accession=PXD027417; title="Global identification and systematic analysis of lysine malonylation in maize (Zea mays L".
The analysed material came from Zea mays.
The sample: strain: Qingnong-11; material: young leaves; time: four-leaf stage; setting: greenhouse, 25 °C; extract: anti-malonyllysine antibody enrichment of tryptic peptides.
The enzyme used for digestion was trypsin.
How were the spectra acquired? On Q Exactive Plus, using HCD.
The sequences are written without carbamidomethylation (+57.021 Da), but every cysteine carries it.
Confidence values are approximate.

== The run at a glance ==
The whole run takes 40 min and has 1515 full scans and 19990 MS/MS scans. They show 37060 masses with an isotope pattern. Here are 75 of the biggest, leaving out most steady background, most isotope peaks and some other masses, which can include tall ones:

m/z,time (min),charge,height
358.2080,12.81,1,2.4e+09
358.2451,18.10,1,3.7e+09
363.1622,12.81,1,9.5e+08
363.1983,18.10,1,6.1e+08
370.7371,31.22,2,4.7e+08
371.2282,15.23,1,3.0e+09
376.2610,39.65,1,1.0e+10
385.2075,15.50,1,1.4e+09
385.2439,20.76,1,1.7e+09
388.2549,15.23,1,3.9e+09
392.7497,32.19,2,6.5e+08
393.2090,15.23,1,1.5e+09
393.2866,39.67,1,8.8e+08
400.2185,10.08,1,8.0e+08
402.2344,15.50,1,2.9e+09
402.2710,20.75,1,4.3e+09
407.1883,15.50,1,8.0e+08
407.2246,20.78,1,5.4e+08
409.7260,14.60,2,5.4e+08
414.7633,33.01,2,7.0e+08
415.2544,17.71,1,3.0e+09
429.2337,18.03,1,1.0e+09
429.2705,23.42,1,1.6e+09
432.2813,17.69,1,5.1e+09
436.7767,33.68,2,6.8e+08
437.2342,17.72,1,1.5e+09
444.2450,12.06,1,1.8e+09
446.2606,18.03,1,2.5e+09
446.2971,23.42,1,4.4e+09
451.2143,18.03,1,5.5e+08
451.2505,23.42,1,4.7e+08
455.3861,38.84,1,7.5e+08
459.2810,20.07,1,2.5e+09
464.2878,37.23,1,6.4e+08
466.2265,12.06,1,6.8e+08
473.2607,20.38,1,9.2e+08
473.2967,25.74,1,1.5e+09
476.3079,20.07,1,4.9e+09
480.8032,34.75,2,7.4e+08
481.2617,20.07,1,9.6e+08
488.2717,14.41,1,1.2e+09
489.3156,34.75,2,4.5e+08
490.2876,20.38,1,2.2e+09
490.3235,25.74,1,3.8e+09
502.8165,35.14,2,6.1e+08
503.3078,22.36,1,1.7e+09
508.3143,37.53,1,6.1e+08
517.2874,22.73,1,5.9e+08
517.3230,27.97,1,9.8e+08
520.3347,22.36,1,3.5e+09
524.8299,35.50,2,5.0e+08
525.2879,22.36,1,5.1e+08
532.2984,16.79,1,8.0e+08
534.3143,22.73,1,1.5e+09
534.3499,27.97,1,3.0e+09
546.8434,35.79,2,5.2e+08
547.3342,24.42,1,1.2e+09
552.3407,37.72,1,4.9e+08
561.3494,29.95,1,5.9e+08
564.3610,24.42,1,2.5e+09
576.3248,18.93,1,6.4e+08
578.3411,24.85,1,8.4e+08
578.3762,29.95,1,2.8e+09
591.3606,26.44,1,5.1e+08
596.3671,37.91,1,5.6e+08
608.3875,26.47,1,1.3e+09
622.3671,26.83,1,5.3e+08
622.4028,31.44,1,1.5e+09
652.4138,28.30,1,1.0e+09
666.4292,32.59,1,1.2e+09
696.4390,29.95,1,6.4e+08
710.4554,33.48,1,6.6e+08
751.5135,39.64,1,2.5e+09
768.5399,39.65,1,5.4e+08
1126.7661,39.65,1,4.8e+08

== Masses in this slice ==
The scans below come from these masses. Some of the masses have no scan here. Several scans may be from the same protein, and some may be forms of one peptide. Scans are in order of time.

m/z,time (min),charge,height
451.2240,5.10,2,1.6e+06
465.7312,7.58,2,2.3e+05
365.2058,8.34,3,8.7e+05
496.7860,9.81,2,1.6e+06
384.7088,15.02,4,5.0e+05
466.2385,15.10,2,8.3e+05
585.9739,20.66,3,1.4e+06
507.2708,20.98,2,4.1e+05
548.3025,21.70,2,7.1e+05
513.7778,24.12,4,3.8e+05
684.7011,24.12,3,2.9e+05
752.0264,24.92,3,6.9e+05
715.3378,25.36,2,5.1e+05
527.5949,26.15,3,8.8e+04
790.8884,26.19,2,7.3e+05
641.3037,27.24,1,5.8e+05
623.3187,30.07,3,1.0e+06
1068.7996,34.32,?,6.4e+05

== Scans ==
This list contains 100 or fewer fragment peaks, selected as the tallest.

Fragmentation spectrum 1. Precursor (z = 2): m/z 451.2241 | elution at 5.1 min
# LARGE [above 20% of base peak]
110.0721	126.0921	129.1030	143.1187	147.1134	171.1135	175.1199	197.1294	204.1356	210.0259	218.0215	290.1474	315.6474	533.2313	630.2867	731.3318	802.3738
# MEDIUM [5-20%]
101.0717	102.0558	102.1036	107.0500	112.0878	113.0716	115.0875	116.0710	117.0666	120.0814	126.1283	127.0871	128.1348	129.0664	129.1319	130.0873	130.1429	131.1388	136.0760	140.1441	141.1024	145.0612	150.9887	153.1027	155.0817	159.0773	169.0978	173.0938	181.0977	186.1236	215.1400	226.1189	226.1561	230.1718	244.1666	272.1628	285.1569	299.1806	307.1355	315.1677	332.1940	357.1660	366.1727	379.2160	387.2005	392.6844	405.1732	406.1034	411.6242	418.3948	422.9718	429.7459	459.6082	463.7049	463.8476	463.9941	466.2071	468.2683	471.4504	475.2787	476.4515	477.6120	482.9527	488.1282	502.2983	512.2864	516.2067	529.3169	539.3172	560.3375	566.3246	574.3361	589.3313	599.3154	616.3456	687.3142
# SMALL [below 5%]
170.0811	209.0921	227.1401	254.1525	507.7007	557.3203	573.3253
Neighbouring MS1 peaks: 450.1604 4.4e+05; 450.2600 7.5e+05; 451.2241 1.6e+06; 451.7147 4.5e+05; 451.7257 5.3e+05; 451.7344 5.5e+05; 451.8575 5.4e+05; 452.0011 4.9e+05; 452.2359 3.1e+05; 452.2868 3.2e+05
Assigned peaks: 175.1199 y1 +R, 290.1474 y2 +D, 405.1732 y3 +D, 533.2313 y4 +Q, 630.2867 y5 +P, 315.6474 y5++, 731.3318 y6 +T, 366.1727 y6++, 802.3738 y7 +A, 171.1135 b2 +VA, 272.1628 b3 +T, 516.2067 y4-NH3, 307.1355 y5-NH3++, 357.1660 y6-H2O++, 392.6844 y7-H2O++, 153.1027 b2-H2O, 254.1525 b3-H2O, 143.1187 a2, 244.1666 a3, 101.0717 imm. Q, 112.0878 imm. R-NH3
Match: VATPQDDR
Confidence: very high

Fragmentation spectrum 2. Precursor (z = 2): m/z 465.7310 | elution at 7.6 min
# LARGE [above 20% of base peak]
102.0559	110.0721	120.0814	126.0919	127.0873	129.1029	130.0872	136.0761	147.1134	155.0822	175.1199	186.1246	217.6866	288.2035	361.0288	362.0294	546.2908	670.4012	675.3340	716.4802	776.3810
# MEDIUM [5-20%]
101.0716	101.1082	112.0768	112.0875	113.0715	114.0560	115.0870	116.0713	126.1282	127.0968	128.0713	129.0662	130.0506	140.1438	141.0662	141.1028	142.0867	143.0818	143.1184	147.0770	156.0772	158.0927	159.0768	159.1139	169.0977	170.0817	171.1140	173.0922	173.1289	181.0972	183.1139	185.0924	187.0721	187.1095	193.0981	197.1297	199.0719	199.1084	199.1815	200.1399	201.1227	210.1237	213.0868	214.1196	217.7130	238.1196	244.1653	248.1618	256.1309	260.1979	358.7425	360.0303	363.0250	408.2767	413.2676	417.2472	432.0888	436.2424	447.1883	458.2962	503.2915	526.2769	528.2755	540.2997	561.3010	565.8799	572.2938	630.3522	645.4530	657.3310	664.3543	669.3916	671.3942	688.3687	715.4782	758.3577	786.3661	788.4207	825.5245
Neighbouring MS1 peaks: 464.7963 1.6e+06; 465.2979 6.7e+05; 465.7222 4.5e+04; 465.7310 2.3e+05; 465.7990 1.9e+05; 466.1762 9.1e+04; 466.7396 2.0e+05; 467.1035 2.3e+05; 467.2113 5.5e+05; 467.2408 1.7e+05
Assigned peaks: 175.1199 y1 +R, 288.2035 y2 +L, 417.2472 y3 +E, 546.2908 y4 +E, 675.3340 y5 +E, 776.3810 y6 +T, 155.0822 b2 +GP, 256.1309 b3 +T, 158.0927 y1-NH3, 528.2755 y4-H2O, 238.1196 b3-H2O, 127.0873 a2, 102.0559 imm. E, 112.0875 imm. R-NH3
Match: GPTEEELR
Confidence: very high

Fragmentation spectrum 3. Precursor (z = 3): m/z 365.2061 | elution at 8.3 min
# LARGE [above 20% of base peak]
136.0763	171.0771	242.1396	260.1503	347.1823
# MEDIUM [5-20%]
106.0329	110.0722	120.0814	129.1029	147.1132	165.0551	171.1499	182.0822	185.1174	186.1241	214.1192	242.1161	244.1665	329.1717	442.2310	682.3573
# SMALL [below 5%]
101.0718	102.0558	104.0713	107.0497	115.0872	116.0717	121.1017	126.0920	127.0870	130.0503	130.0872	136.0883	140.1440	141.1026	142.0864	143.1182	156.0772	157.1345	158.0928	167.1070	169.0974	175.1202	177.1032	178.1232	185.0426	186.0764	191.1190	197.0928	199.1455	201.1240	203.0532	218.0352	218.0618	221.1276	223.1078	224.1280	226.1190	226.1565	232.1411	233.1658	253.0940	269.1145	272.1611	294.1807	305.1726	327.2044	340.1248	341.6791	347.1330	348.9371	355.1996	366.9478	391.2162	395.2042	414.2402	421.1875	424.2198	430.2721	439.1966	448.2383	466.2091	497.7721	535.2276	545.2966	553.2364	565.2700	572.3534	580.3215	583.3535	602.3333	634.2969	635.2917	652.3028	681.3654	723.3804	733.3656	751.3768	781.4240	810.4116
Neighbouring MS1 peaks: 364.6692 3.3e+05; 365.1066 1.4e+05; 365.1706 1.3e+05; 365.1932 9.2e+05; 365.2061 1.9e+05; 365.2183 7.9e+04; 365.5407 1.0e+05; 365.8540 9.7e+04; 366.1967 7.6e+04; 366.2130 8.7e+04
Assigned peaks: 147.1132 y1 +K, 244.1665 y2 +P, 430.2721 y4 +SV, 545.2966 y5 +D, 682.3573 y6 +H, 341.6791 y6++, 781.4240 y7 +V, 391.2162 y7++, 448.2383 y8++ +N, 497.7721 y9++ +V, 199.1455 b2 +VV, 751.3768 b7, 129.1029 y1-H2O, 130.0872 y1-NH3, 226.1565 y2-H2O, 733.3656 b7-H2O, 171.1499 a2, 723.3804 a7, 110.0722 imm. H
Match: VVNVHDSVPK
Confidence: high

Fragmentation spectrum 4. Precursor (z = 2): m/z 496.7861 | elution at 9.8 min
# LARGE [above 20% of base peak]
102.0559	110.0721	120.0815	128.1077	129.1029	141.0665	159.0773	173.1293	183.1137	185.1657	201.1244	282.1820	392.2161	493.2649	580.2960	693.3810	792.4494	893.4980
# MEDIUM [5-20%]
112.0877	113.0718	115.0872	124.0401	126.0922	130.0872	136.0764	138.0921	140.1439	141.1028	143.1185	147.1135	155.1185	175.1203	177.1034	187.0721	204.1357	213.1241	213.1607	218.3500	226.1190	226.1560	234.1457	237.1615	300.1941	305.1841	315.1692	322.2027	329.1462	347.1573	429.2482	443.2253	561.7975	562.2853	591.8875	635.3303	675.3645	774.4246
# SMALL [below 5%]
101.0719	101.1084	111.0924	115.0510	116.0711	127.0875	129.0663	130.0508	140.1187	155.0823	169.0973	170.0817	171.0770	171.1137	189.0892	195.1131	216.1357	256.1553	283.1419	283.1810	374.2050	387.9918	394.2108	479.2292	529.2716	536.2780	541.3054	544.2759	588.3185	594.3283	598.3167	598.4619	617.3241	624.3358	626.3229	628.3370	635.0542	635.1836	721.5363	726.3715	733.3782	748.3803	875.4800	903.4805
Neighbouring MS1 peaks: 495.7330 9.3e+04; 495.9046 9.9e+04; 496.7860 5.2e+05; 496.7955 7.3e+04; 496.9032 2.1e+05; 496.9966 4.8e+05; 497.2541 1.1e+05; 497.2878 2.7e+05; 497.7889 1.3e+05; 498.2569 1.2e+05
Assigned peaks: 147.1135 y1 +K, 234.1457 y2 +S, 305.1841 y3 +A, 392.2161 y4 +S, 493.2649 y5 +T, 580.2960 y6 +S, 693.3810 y7 +I, 792.4494 y8 +V, 893.4980 y9 +T, 201.1244 b2 +VT, 300.1941 b3 +V, 129.1029 y1-H2O, 130.0872 y1-NH3, 216.1357 y2-H2O, 374.2050 y4-H2O, 562.2853 y6-H2O, 675.3645 y7-H2O, 875.4800 y9-H2O, 183.1137 b2-H2O, 282.1820 b3-H2O, 173.1293 a2, 141.0665 int SA-H2O, 159.0773 int SA, 171.0770 int ST-H2O, 185.1657 int VI-CO, 189.0892 int ST, 213.1607 int VI, 347.1573 int STSA, 101.1084 imm. K, 283.1810 b3-H2O iso1
Match: VTVISTSASK
Confidence: very high

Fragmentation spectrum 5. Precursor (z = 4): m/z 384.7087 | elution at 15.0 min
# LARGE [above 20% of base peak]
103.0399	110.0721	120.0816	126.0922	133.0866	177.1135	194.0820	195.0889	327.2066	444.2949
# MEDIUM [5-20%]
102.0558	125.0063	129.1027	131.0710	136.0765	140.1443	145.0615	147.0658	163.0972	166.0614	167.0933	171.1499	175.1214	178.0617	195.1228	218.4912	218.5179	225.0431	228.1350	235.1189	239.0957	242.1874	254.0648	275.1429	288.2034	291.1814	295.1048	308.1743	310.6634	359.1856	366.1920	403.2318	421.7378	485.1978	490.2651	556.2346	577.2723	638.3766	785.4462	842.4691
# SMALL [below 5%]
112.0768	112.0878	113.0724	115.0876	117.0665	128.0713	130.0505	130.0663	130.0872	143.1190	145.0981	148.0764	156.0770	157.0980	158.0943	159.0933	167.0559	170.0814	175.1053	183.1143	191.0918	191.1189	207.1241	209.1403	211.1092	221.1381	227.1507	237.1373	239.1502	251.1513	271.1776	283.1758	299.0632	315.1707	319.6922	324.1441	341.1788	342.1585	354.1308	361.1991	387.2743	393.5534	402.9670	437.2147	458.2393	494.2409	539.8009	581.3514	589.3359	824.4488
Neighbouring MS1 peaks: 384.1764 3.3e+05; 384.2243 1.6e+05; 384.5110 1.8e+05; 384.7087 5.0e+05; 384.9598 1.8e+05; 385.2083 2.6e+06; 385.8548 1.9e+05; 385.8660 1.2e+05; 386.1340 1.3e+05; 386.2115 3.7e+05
Assigned peaks: 175.1214 y1 +R, 288.2034 y2 +L, 387.2743 y3 +V, 444.2949 y4 +G, 581.3514 y5 +H, 291.1814 y5++, 638.3766 y6 +G, 319.6922 y6++, 785.4462 y7 +F, 842.4691 y8 +G, 421.7378 y8++, 490.2651 y9++ +H, 539.8009 y10++ +V, 589.3359 y11++ +V, 145.0615 b2 +SG, 158.0943 y1-NH3, 271.1776 y2-NH3, 117.0665 a2, 342.1585 int HGF, 110.0721 imm. H, 112.0878 imm. R-NH3, 120.0816 imm. F
Match: SGK(mal)VVHGFGHGVLR
Confidence: very high

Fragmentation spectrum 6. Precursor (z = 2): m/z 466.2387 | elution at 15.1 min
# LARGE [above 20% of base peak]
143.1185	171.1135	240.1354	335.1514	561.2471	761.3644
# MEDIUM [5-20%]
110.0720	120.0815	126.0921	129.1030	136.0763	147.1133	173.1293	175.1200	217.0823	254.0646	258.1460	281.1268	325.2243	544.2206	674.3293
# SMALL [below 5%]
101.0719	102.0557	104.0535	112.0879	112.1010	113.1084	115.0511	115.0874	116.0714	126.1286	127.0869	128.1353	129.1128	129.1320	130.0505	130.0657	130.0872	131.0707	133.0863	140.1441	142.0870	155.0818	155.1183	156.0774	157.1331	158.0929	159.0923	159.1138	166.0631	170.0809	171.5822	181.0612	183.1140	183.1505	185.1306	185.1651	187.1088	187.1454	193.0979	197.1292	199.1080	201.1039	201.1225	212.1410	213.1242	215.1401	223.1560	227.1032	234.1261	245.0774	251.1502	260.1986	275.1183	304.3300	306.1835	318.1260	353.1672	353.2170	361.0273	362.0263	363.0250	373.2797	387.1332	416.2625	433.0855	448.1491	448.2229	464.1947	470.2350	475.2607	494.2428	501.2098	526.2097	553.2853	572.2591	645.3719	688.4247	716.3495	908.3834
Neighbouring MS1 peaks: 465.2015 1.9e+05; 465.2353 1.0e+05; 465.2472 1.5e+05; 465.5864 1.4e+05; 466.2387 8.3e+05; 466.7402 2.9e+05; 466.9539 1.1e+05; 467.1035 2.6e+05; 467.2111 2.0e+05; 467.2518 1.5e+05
Assigned peaks: 175.1200 y1 +R, 335.1514 y2 +C, 464.1947 y3 +E, 561.2471 y4 +P, 281.1268 y4++, 674.3293 y5 +I, 761.3644 y6 +S, 171.1135 b2 +GL, 258.1460 b3 +S, 158.0929 y1-NH3, 318.1260 y2-NH3, 544.2206 y4-NH3, 240.1354 b3-H2O, 353.2170 b4-H2O, 143.1185 a2, 173.1293 int LS-CO, 183.1140 int LS-H2O, 199.1080 int PE-CO, 201.1225 int LS, 227.1032 int PE, 387.1332 int PEC, 102.0557 imm. E, 112.0879 imm. R-NH3, 129.1128 imm. R
Match: GLSIPECR
Confidence: high

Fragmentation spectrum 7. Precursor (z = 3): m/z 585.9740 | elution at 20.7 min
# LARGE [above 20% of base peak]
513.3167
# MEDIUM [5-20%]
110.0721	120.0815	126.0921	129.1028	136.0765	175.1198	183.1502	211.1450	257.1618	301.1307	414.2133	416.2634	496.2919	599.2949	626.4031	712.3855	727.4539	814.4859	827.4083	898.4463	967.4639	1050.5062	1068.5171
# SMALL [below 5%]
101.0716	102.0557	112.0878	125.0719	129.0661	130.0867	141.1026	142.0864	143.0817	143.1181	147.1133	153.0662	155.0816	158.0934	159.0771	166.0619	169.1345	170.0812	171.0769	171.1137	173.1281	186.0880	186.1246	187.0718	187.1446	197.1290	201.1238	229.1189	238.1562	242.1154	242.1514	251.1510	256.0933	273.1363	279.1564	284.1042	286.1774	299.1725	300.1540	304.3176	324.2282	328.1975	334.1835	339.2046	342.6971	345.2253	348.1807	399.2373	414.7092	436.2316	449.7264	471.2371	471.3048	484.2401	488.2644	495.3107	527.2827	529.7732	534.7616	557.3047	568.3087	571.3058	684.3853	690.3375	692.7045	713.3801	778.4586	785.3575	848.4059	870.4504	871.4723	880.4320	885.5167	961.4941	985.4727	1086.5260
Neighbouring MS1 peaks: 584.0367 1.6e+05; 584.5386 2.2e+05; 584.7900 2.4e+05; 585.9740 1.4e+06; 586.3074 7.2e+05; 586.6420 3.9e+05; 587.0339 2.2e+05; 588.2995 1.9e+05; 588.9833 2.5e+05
Assigned peaks: 175.1198 y1 +R, 557.3047 y4 +PAK(mal), 279.1564 y4++, 301.1307 b2 +YH, 414.2133 b3 +I, 471.2371 b4 +G, 599.2949 b5 +Q, 300.1540 b5++, 712.3855 b6 +I, 827.4083 b7 +D, 898.4463 b8 +A, 449.7264 b8++, 985.4727 b9 +S, 1086.5260 b10 +T, 158.0934 y1-NH3, 348.1807 b6-NH3++, 880.4320 b8-H2O, 967.4639 b9-H2O, 484.2401 b9-H2O++, 1068.5171 b10-H2O, 534.7616 b10-H2O++, 273.1363 a2, 571.3058 a5, 684.3853 a6, 870.4504 a8, 299.1725 int IGQ, 436.2316 int HIGQ, 101.0716 imm. Q, 110.0721 imm. H, 112.0878 imm. R-NH3, 136.0765 imm. Y, 713.3801 b6 iso1
Match: YHIGQIDASTIPAK(mal)R
Confidence: very high

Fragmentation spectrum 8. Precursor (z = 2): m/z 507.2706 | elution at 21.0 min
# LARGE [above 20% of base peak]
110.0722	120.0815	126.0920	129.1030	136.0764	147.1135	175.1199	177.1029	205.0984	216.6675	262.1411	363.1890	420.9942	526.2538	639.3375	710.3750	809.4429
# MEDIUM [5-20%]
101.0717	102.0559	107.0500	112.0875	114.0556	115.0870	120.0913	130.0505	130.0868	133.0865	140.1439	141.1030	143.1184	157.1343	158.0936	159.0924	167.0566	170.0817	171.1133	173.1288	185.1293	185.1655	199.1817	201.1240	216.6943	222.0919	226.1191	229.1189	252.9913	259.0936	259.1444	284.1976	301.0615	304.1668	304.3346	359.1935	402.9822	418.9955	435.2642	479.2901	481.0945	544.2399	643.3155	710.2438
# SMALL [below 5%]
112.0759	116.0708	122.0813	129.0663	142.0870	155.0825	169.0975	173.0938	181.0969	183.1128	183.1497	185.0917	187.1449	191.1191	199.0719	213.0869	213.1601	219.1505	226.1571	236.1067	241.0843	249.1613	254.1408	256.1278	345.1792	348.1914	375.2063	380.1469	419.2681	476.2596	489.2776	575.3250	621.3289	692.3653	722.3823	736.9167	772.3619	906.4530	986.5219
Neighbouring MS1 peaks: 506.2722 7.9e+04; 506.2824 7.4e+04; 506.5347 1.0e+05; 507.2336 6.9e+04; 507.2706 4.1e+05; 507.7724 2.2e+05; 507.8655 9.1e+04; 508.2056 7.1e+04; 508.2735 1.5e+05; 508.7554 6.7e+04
Assigned peaks: 147.1135 y1 +K, 262.1411 y2 +D, 363.1890 y3 +T, 526.2538 y4 +Y, 639.3375 y5 +L, 710.3750 y6 +A, 809.4429 y7 +V, 205.0984 b2 +GF, 304.1668 b3 +V, 375.2063 b4 +A, 129.1030 y1-H2O, 130.0868 y1-NH3, 345.1792 y3-H2O, 621.3289 y5-H2O, 692.3653 y6-H2O, 177.1029 a2, 143.1184 int VA-CO, 157.1343 int AL-CO, 171.1133 int VA, 185.1293 int AL, 284.1976 int VAL, 348.1914 int ALY, 380.1469 int YTD, 120.0815 imm. F, 136.0764 imm. Y
Match: GFVALYTDK
Confidence: very high

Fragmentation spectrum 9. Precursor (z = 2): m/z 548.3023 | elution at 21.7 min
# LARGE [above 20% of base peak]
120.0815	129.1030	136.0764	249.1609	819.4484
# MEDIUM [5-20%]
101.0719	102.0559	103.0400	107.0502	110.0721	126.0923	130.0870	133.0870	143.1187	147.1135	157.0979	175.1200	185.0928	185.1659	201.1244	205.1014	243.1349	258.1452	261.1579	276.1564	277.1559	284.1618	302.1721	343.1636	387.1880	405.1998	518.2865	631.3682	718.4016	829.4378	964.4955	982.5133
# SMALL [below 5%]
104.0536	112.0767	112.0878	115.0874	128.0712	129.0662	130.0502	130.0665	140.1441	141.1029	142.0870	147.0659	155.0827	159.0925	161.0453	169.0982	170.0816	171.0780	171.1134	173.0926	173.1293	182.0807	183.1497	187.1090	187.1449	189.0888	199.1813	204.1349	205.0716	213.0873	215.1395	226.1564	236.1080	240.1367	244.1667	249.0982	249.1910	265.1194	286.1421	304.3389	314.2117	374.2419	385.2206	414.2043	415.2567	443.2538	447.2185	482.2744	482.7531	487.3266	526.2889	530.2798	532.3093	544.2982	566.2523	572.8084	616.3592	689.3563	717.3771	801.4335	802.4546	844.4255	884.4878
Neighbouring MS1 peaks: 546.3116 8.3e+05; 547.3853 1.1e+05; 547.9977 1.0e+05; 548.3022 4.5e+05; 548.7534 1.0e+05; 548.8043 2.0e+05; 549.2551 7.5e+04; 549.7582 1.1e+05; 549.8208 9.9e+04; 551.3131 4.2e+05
Assigned peaks: 147.1135 y1 +K, 276.1564 y2 +E, 405.1998 y3 +E, 518.2865 y4 +L, 631.3682 y5 +L, 718.4016 y6 +S, 819.4484 y7 +T, 982.5133 y8 +Y, 277.1559 b2 +LY, 129.1030 y1-H2O, 130.0870 y1-NH3, 258.1452 y2-H2O, 387.1880 y3-H2O, 801.4335 y7-H2O, 964.4955 y8-H2O, 482.7531 y8-H2O++, 249.1609 a2, 171.0780 int TS-H2O, 173.1293 int SL-CO, 189.0888 int TS, 201.1244 int SL, 215.1395 int LE-CO, 243.1349 int LE, 265.1194 int YT, 284.1618 int TSL-H2O, 302.1721 int TSL, 314.2117 int SLL, 415.2567 int TSLL, 443.2538 int SLLE, 102.0559 imm. E, 136.0764 imm. Y
Match: LYTSLLEEK
Confidence: very high

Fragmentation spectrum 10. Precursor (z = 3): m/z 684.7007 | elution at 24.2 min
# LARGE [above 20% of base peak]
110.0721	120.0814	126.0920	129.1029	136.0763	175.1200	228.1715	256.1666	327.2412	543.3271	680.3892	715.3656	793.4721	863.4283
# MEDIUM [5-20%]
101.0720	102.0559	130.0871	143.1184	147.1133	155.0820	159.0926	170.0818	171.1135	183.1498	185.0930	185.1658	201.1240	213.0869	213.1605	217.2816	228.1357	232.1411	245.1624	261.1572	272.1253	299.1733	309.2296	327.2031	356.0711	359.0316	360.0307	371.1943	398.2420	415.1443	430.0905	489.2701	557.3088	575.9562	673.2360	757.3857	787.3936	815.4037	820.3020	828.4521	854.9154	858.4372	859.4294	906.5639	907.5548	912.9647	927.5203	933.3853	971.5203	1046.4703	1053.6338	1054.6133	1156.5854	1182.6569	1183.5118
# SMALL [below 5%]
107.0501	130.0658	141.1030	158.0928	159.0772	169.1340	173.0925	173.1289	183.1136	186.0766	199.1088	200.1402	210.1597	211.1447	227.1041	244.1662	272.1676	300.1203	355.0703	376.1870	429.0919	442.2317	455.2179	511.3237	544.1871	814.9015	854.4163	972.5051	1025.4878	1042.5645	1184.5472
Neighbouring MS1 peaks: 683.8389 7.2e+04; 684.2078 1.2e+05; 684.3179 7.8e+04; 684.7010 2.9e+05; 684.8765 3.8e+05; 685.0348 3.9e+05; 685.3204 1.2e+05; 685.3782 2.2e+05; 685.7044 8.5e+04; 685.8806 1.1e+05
Assigned peaks: 175.1200 y1 +R, 543.3271 y5, 272.1676 y5++, 680.3892 y6 +H, 793.4721 y7 +L, 906.5639 y8 +L, 1053.6338 y9 +F, 1182.6569 y10 +E, 757.3857 y13++ +SDE, 814.9015 y14++ +D, 863.4283 y15++ +P, 575.9562 y15+++, 912.9647 y16++ +V, 228.1715 b2 +VK, 327.2412 b3 +V, 371.1943 b7++, 158.0928 y1-NH3, 854.4163 y15-H2O++, 854.9154 y15-NH3++, 210.1597 b2-H2O, 211.1447 b2-NH3, 309.2296 b3-H2O, 261.1572 b5-H2O++, 300.1203 int PDS, 415.1443 int PDSD, 544.1871 int PDSDE, 673.2360 int PDSDEE, 102.0559 imm. E, 110.0721 imm. H, 120.0814 imm. F, 815.4037 y14++ iso1, 907.5548 y8 iso1
Match: VKVPDSDEEFLLHPATVR
Confidence: very high

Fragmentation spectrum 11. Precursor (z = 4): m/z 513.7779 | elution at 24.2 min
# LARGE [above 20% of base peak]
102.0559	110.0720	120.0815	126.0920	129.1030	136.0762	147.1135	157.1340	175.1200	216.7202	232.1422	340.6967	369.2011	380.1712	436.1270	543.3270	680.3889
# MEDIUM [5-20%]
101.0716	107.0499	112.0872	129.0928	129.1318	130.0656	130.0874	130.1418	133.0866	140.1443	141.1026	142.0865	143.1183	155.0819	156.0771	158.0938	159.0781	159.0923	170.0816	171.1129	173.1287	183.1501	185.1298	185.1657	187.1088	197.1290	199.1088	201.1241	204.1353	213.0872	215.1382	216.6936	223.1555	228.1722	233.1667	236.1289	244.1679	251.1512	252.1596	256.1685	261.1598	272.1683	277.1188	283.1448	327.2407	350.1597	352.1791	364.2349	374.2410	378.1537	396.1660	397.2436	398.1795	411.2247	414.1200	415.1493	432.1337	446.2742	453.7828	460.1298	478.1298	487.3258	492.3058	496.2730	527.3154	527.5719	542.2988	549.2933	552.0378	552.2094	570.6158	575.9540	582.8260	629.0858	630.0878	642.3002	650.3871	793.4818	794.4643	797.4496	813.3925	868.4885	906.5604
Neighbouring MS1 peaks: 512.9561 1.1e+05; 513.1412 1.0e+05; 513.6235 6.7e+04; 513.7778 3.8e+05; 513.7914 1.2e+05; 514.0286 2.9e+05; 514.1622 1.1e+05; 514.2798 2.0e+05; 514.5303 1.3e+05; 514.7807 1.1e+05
The same neutral mass as scan 10, at another charge and at about the same time. Shared peaks include scan 10's b3, y1, y5, y5++, y6, y7, y8 and y15+++.
Assigned peaks: 175.1200 y1 +R, 446.2742 y4 +ATV, 543.3270 y5 +P, 272.1683 y5++, 680.3889 y6 +H, 340.6967 y6++, 793.4818 y7 +L, 397.2436 y7++, 906.5604 y8 +L, 453.7828 y8++, 527.3154 y9++ +F, 575.9540 y15+++, 228.1722 b2 +VK, 327.2407 b3 +V, 158.0938 y1-NH3, 582.8260 y10-H2O++, 204.1353 b4-NH3++, 261.1598 b5-H2O++, 364.2349 int LLH, 374.2410 int FLL, 415.1493 int PDSD, 102.0559 imm. E, 110.0720 imm. H, 112.0872 imm. R-NH3, 120.0815 imm. F
Match: VKVPDSDEEFLLHPATVR
Confidence: very high

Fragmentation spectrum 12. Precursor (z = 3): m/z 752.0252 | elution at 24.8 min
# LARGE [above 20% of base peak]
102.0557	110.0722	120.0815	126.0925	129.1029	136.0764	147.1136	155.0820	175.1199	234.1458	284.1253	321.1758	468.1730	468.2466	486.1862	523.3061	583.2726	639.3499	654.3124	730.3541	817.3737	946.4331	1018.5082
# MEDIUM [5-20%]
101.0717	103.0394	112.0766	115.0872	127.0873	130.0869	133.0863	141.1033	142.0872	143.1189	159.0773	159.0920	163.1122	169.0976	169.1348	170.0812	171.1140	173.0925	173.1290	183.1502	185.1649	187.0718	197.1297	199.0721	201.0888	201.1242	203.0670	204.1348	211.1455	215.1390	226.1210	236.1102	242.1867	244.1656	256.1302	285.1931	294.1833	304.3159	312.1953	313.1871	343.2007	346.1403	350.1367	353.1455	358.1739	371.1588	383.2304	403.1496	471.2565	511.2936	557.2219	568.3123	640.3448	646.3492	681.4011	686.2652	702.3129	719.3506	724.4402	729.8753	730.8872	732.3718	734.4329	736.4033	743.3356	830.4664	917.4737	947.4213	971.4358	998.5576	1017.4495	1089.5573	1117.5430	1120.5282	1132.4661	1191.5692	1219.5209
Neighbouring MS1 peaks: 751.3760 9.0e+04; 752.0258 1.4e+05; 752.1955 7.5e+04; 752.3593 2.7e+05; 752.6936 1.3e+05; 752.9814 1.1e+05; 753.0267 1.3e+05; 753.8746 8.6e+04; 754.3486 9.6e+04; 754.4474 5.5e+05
Assigned peaks: 147.1136 y1 +K, 234.1458 y2 +S, 321.1758 y3 +S, 468.2466 y4 +F, 583.2726 y5 +D, 654.3124 y6 +A, 817.3737 y7 +Y, 946.4331 y8 +E, 1017.4495 y9 +A, 1132.4661 y10 +D, 1219.5209 y11 +S, 169.0976 b2 +AP, 383.2304 b4 +IT, 511.2936 b5 +Q, 639.3499 b6 +Q, 129.1029 y1-H2O, 130.0869 y1-NH3, 734.4329 b7-H2O, 1018.5082 b10-NH3, 141.1033 a2, 284.1253 int PGE, 294.1833 int PIT-H2O, 312.1953 int PIT, 343.2007 int ITQ, 350.1367 int YAD, 358.1739 int TQQ, 371.1588 int PGES, 403.1496 int ESDA, 471.2565 int ITQQ, 486.1862 int PGESD, 557.2219 int PGESDA, 568.3123 int PITQQ, 681.4011 int PITQQL, 101.0717 imm. Q, 102.0557 imm. E, 120.0815 imm. F, 136.0764 imm. Y, 640.3448 b6 iso1, 947.4213 y8 iso1
Match: APITQQLPGESDAEYADFSSK
Confidence: very high

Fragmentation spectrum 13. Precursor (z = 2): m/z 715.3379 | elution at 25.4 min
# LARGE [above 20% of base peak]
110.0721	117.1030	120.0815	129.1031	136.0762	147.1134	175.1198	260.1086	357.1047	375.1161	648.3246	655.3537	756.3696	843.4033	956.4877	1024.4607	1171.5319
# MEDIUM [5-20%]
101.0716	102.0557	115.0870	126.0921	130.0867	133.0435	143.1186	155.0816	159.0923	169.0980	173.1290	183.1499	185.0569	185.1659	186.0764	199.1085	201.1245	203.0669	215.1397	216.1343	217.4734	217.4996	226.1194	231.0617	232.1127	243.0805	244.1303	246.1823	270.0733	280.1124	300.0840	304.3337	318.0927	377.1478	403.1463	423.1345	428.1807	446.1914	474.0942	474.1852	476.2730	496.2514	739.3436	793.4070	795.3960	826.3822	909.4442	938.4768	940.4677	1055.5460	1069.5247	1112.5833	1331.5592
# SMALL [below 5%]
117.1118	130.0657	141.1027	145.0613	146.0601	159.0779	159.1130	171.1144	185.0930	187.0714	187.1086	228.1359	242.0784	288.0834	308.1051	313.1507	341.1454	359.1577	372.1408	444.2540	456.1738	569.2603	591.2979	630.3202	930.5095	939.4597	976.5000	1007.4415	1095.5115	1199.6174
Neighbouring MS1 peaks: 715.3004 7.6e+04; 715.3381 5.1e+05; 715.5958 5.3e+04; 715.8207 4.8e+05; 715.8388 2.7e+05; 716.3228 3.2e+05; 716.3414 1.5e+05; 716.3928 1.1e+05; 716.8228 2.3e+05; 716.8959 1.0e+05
Assigned peaks: 175.1198 y1 +R, 496.2514 y4 +SFS, 756.3696 y6 +PY, 843.4033 y7 +S, 956.4877 y8 +L, 1055.5460 y9 +V, 1112.5833 y10 +G, 1199.6174 y11 +S, 231.0617 b2 +DD, 318.0927 b3 +S, 375.1161 b4 +G, 474.1852 b5 +V, 739.3436 y6-NH3, 826.3822 y7-NH3, 938.4768 y8-H2O, 939.4597 y8-NH3, 591.2979 y11-H2O++, 300.0840 b3-H2O, 357.1047 b4-H2O, 456.1738 b5-H2O, 569.2603 b6-H2O, 203.0669 a2, 446.1914 a5, 145.0613 int SG, 173.1290 int LS-CO, 185.0930 int SP, 201.1245 int LS, 226.1194 int SGV-H2O, 244.1303 int SGV, 359.1577 int DSGV, 120.0815 imm. F, 136.0762 imm. Y
Match: DDSGVLSPYSFSR
Confidence: very high

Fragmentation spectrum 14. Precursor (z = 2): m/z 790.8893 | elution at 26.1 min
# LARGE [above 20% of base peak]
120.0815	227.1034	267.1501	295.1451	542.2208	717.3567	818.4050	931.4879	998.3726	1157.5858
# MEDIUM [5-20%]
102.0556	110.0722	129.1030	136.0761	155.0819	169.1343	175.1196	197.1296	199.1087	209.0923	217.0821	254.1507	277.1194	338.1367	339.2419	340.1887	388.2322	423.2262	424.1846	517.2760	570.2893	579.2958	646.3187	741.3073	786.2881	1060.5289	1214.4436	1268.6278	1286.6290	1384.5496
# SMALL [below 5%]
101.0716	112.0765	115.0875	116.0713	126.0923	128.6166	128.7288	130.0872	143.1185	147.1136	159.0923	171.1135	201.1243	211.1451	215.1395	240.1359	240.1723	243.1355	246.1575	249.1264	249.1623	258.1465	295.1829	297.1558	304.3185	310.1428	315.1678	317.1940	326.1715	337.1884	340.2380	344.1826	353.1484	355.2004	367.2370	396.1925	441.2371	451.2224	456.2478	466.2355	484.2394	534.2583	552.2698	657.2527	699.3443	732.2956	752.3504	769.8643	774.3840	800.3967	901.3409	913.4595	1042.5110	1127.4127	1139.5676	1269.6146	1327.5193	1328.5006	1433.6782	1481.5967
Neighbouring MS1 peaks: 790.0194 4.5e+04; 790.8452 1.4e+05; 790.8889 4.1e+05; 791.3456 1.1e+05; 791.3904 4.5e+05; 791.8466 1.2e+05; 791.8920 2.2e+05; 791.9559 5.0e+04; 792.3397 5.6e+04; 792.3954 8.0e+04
Assigned peaks: 175.1196 y1 +R, 246.1575 y2 +A, 317.1940 y3 +A, 388.2322 y4 +A, 517.2760 y5 +E, 646.3187 y6 +E, 717.3567 y7 +A, 818.4050 y8 +T, 931.4879 y9 +L, 1060.5289 y10 +E, 1157.5858 y11 +P, 579.2958 y11++, 1286.6290 y12 +E, 295.1451 b2 +FF, 424.1846 b3 +E, 699.3443 y7-H2O, 800.3967 y8-H2O, 1042.5110 y10-H2O, 1139.5676 y11-H2O, 570.2893 y11-H2O++, 1268.6278 y12-H2O, 267.1501 a2, 396.1925 a3, 197.1296 int LT-H2O, 199.1087 int EP-CO, 209.0923 int EP-H2O, 215.1395 int LT, 227.1034 int EP, 243.1355 int EL, 249.1264 int FE-CO, 277.1194 int FE, 326.1715 int ELT-H2O, 340.1887 int PEL, 344.1826 int ELT, 441.2371 int PELT, 102.0556 imm. E, 120.0815 imm. F, 1269.6146 y12-H2O iso1
Match: FFEPELTAEEAAAR
Confidence: very high

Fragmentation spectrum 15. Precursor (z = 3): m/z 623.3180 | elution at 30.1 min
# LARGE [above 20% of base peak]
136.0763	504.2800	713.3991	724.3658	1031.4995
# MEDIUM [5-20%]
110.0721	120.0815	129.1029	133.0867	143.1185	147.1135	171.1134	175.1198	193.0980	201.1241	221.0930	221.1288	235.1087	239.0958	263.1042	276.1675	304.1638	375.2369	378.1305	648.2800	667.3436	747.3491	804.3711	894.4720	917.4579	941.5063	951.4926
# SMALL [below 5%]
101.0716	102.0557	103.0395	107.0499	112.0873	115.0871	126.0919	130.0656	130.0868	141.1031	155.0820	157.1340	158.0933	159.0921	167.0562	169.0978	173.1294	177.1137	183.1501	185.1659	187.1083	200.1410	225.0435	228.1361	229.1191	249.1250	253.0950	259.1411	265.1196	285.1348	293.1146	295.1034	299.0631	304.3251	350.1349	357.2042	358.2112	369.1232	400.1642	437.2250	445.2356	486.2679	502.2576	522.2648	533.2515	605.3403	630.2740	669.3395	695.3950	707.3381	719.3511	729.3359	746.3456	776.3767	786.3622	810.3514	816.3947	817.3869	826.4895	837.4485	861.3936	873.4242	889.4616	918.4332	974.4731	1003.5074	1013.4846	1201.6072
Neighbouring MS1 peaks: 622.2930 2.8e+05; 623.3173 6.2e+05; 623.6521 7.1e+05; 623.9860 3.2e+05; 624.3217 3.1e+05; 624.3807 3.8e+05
Assigned peaks: 175.1198 y1 +R, 276.1675 y2 +T, 375.2369 y3 +V, 504.2800 y4 +E, 667.3436 y5 +Y, 724.3658 y6 +G, 837.4485 y7 +I, 894.4720 y8 +G, 951.4926 y9 +G, 249.1250 b2 +TF, 533.2515 b4 +FH, 648.2800 b5 +D, 747.3491 b6 +V, 804.3711 b7 +G, 917.4579 b8 +L, 974.4731 b9 +G, 1031.4995 b10 +G, 1201.6072 b12 +IG, 158.0933 y1-NH3, 259.1411 y2-NH3, 358.2112 y3-NH3, 486.2679 y4-H2O, 707.3381 y6-NH3, 630.2740 b5-H2O, 729.3359 b6-H2O, 786.3622 b7-H2O, 1013.4846 b10-H2O, 221.1288 a2, 719.3511 a6, 776.3767 a7, 889.4616 a8, 1003.5074 a10, 143.1185 int GL-CO, 171.1134 int GL, 173.1294 int VT-CO, 193.0980 int GY-CO, 201.1241 int VT, 221.0930 int GY, 228.1361 int GLG, 229.1191 int EV, 253.0950 int HD, 265.1196 int YE-CO, 285.1348 int FH, 293.1146 int YE, 350.1349 int GYE, 400.1642 int FHD, 102.0557 imm. E, 110.0721 imm. H, 112.0873 imm. R-NH3, 120.0815 imm. F, 136.0763 imm. Y
Match: TFFHDVGLGGIGYEVTR
Confidence: very high

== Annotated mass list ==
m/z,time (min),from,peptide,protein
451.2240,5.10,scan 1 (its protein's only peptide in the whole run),VATPQDDR,Large ribosomal subunit protein uL18c (A0A1D6LAC2) (rests on one peptide)
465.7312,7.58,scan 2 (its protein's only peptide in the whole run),GPTEEELR,Protein LOW PSII ACCUMULATION 2 chloroplastic (A0A1D6GZ69) (rests on one peptide)
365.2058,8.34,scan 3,VVNVHDSVPK,Phospholipase A1-Igamma1 chloroplastic (A0A1D6MIA3)
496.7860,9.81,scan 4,VTVISTSASK,Probable cinnamyl alcohol dehydrogenase (A0A804QA55)
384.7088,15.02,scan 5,SGK(mal)VVHGFGHGVLR,Citrate synthase (A0A3L6EWE7)
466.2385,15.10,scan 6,GLSIPECR,Citrate synthase (A0A3L6EWE7)
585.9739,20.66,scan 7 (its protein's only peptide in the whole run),YHIGQIDASTIPAK(mal)R,Cytochrome b5 isoform E (A0A1D6GMM7) (rests on one peptide)
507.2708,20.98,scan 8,GFVALYTDK,Phospholipase A1-Igamma1 chloroplastic (A0A1D6MIA3)
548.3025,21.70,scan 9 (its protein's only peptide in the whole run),LYTSLLEEK,"Peptidyl-prolyl cis-trans isomerase CYP37, chloroplastic (A0A3L6G3P0) (rests on one peptide)"
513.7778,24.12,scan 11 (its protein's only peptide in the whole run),VKVPDSDEEFLLHPATVR,Fe-S cluster assembly factor HCF101 chloroplastic (A0A1D6EFP7) (rests on one peptide)
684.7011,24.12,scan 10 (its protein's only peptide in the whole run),VKVPDSDEEFLLHPATVR,Fe-S cluster assembly factor HCF101 chloroplastic (A0A1D6EFP7) (rests on one peptide)
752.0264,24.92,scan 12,APITQQLPGESDAEYADFSSK,"Chloroplast stem-loop binding protein b, chloroplastic (A0A3L6E7T5)"
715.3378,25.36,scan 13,DDSGVLSPYSFSR,Probable cinnamyl alcohol dehydrogenase (A0A804QA55)
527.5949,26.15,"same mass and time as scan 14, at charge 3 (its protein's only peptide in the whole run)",FFEPELTAEEAAAR,Photosynthetic NDH subunit of lumenal location 2 chloroplastic (A0A1D6HBD7) (rests on one peptide)
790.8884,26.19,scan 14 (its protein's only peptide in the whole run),FFEPELTAEEAAAR,Photosynthetic NDH subunit of lumenal location 2 chloroplastic (A0A1D6HBD7) (rests on one peptide)
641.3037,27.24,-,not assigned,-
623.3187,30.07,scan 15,TFFHDVGLGGIGYEVTR,Phospholipase A1-Igamma1 chloroplastic (A0A1D6MIA3)
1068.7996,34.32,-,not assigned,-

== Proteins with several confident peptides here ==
- Scans 3, 8 and 15: 3 peptides of Phospholipase A1-Igamma1 chloroplastic (LOC107303346, A0A1D6MIA3). These scans cover residues 136-152, 244-252 and 352-361 of its 505 residues.
- Scans 4 and 13: 2 peptides of Probable cinnamyl alcohol dehydrogenase (LOC100273263, A0A804QA55). These scans cover residues 71-83 and 264-273 of its 415 residues.
- Scans 5 and 6: 2 peptides of Citrate synthase (Zm00014a_041159, A0A3L6EWE7). These scans cover residues 117-124 and 359-372 of its 487 residues.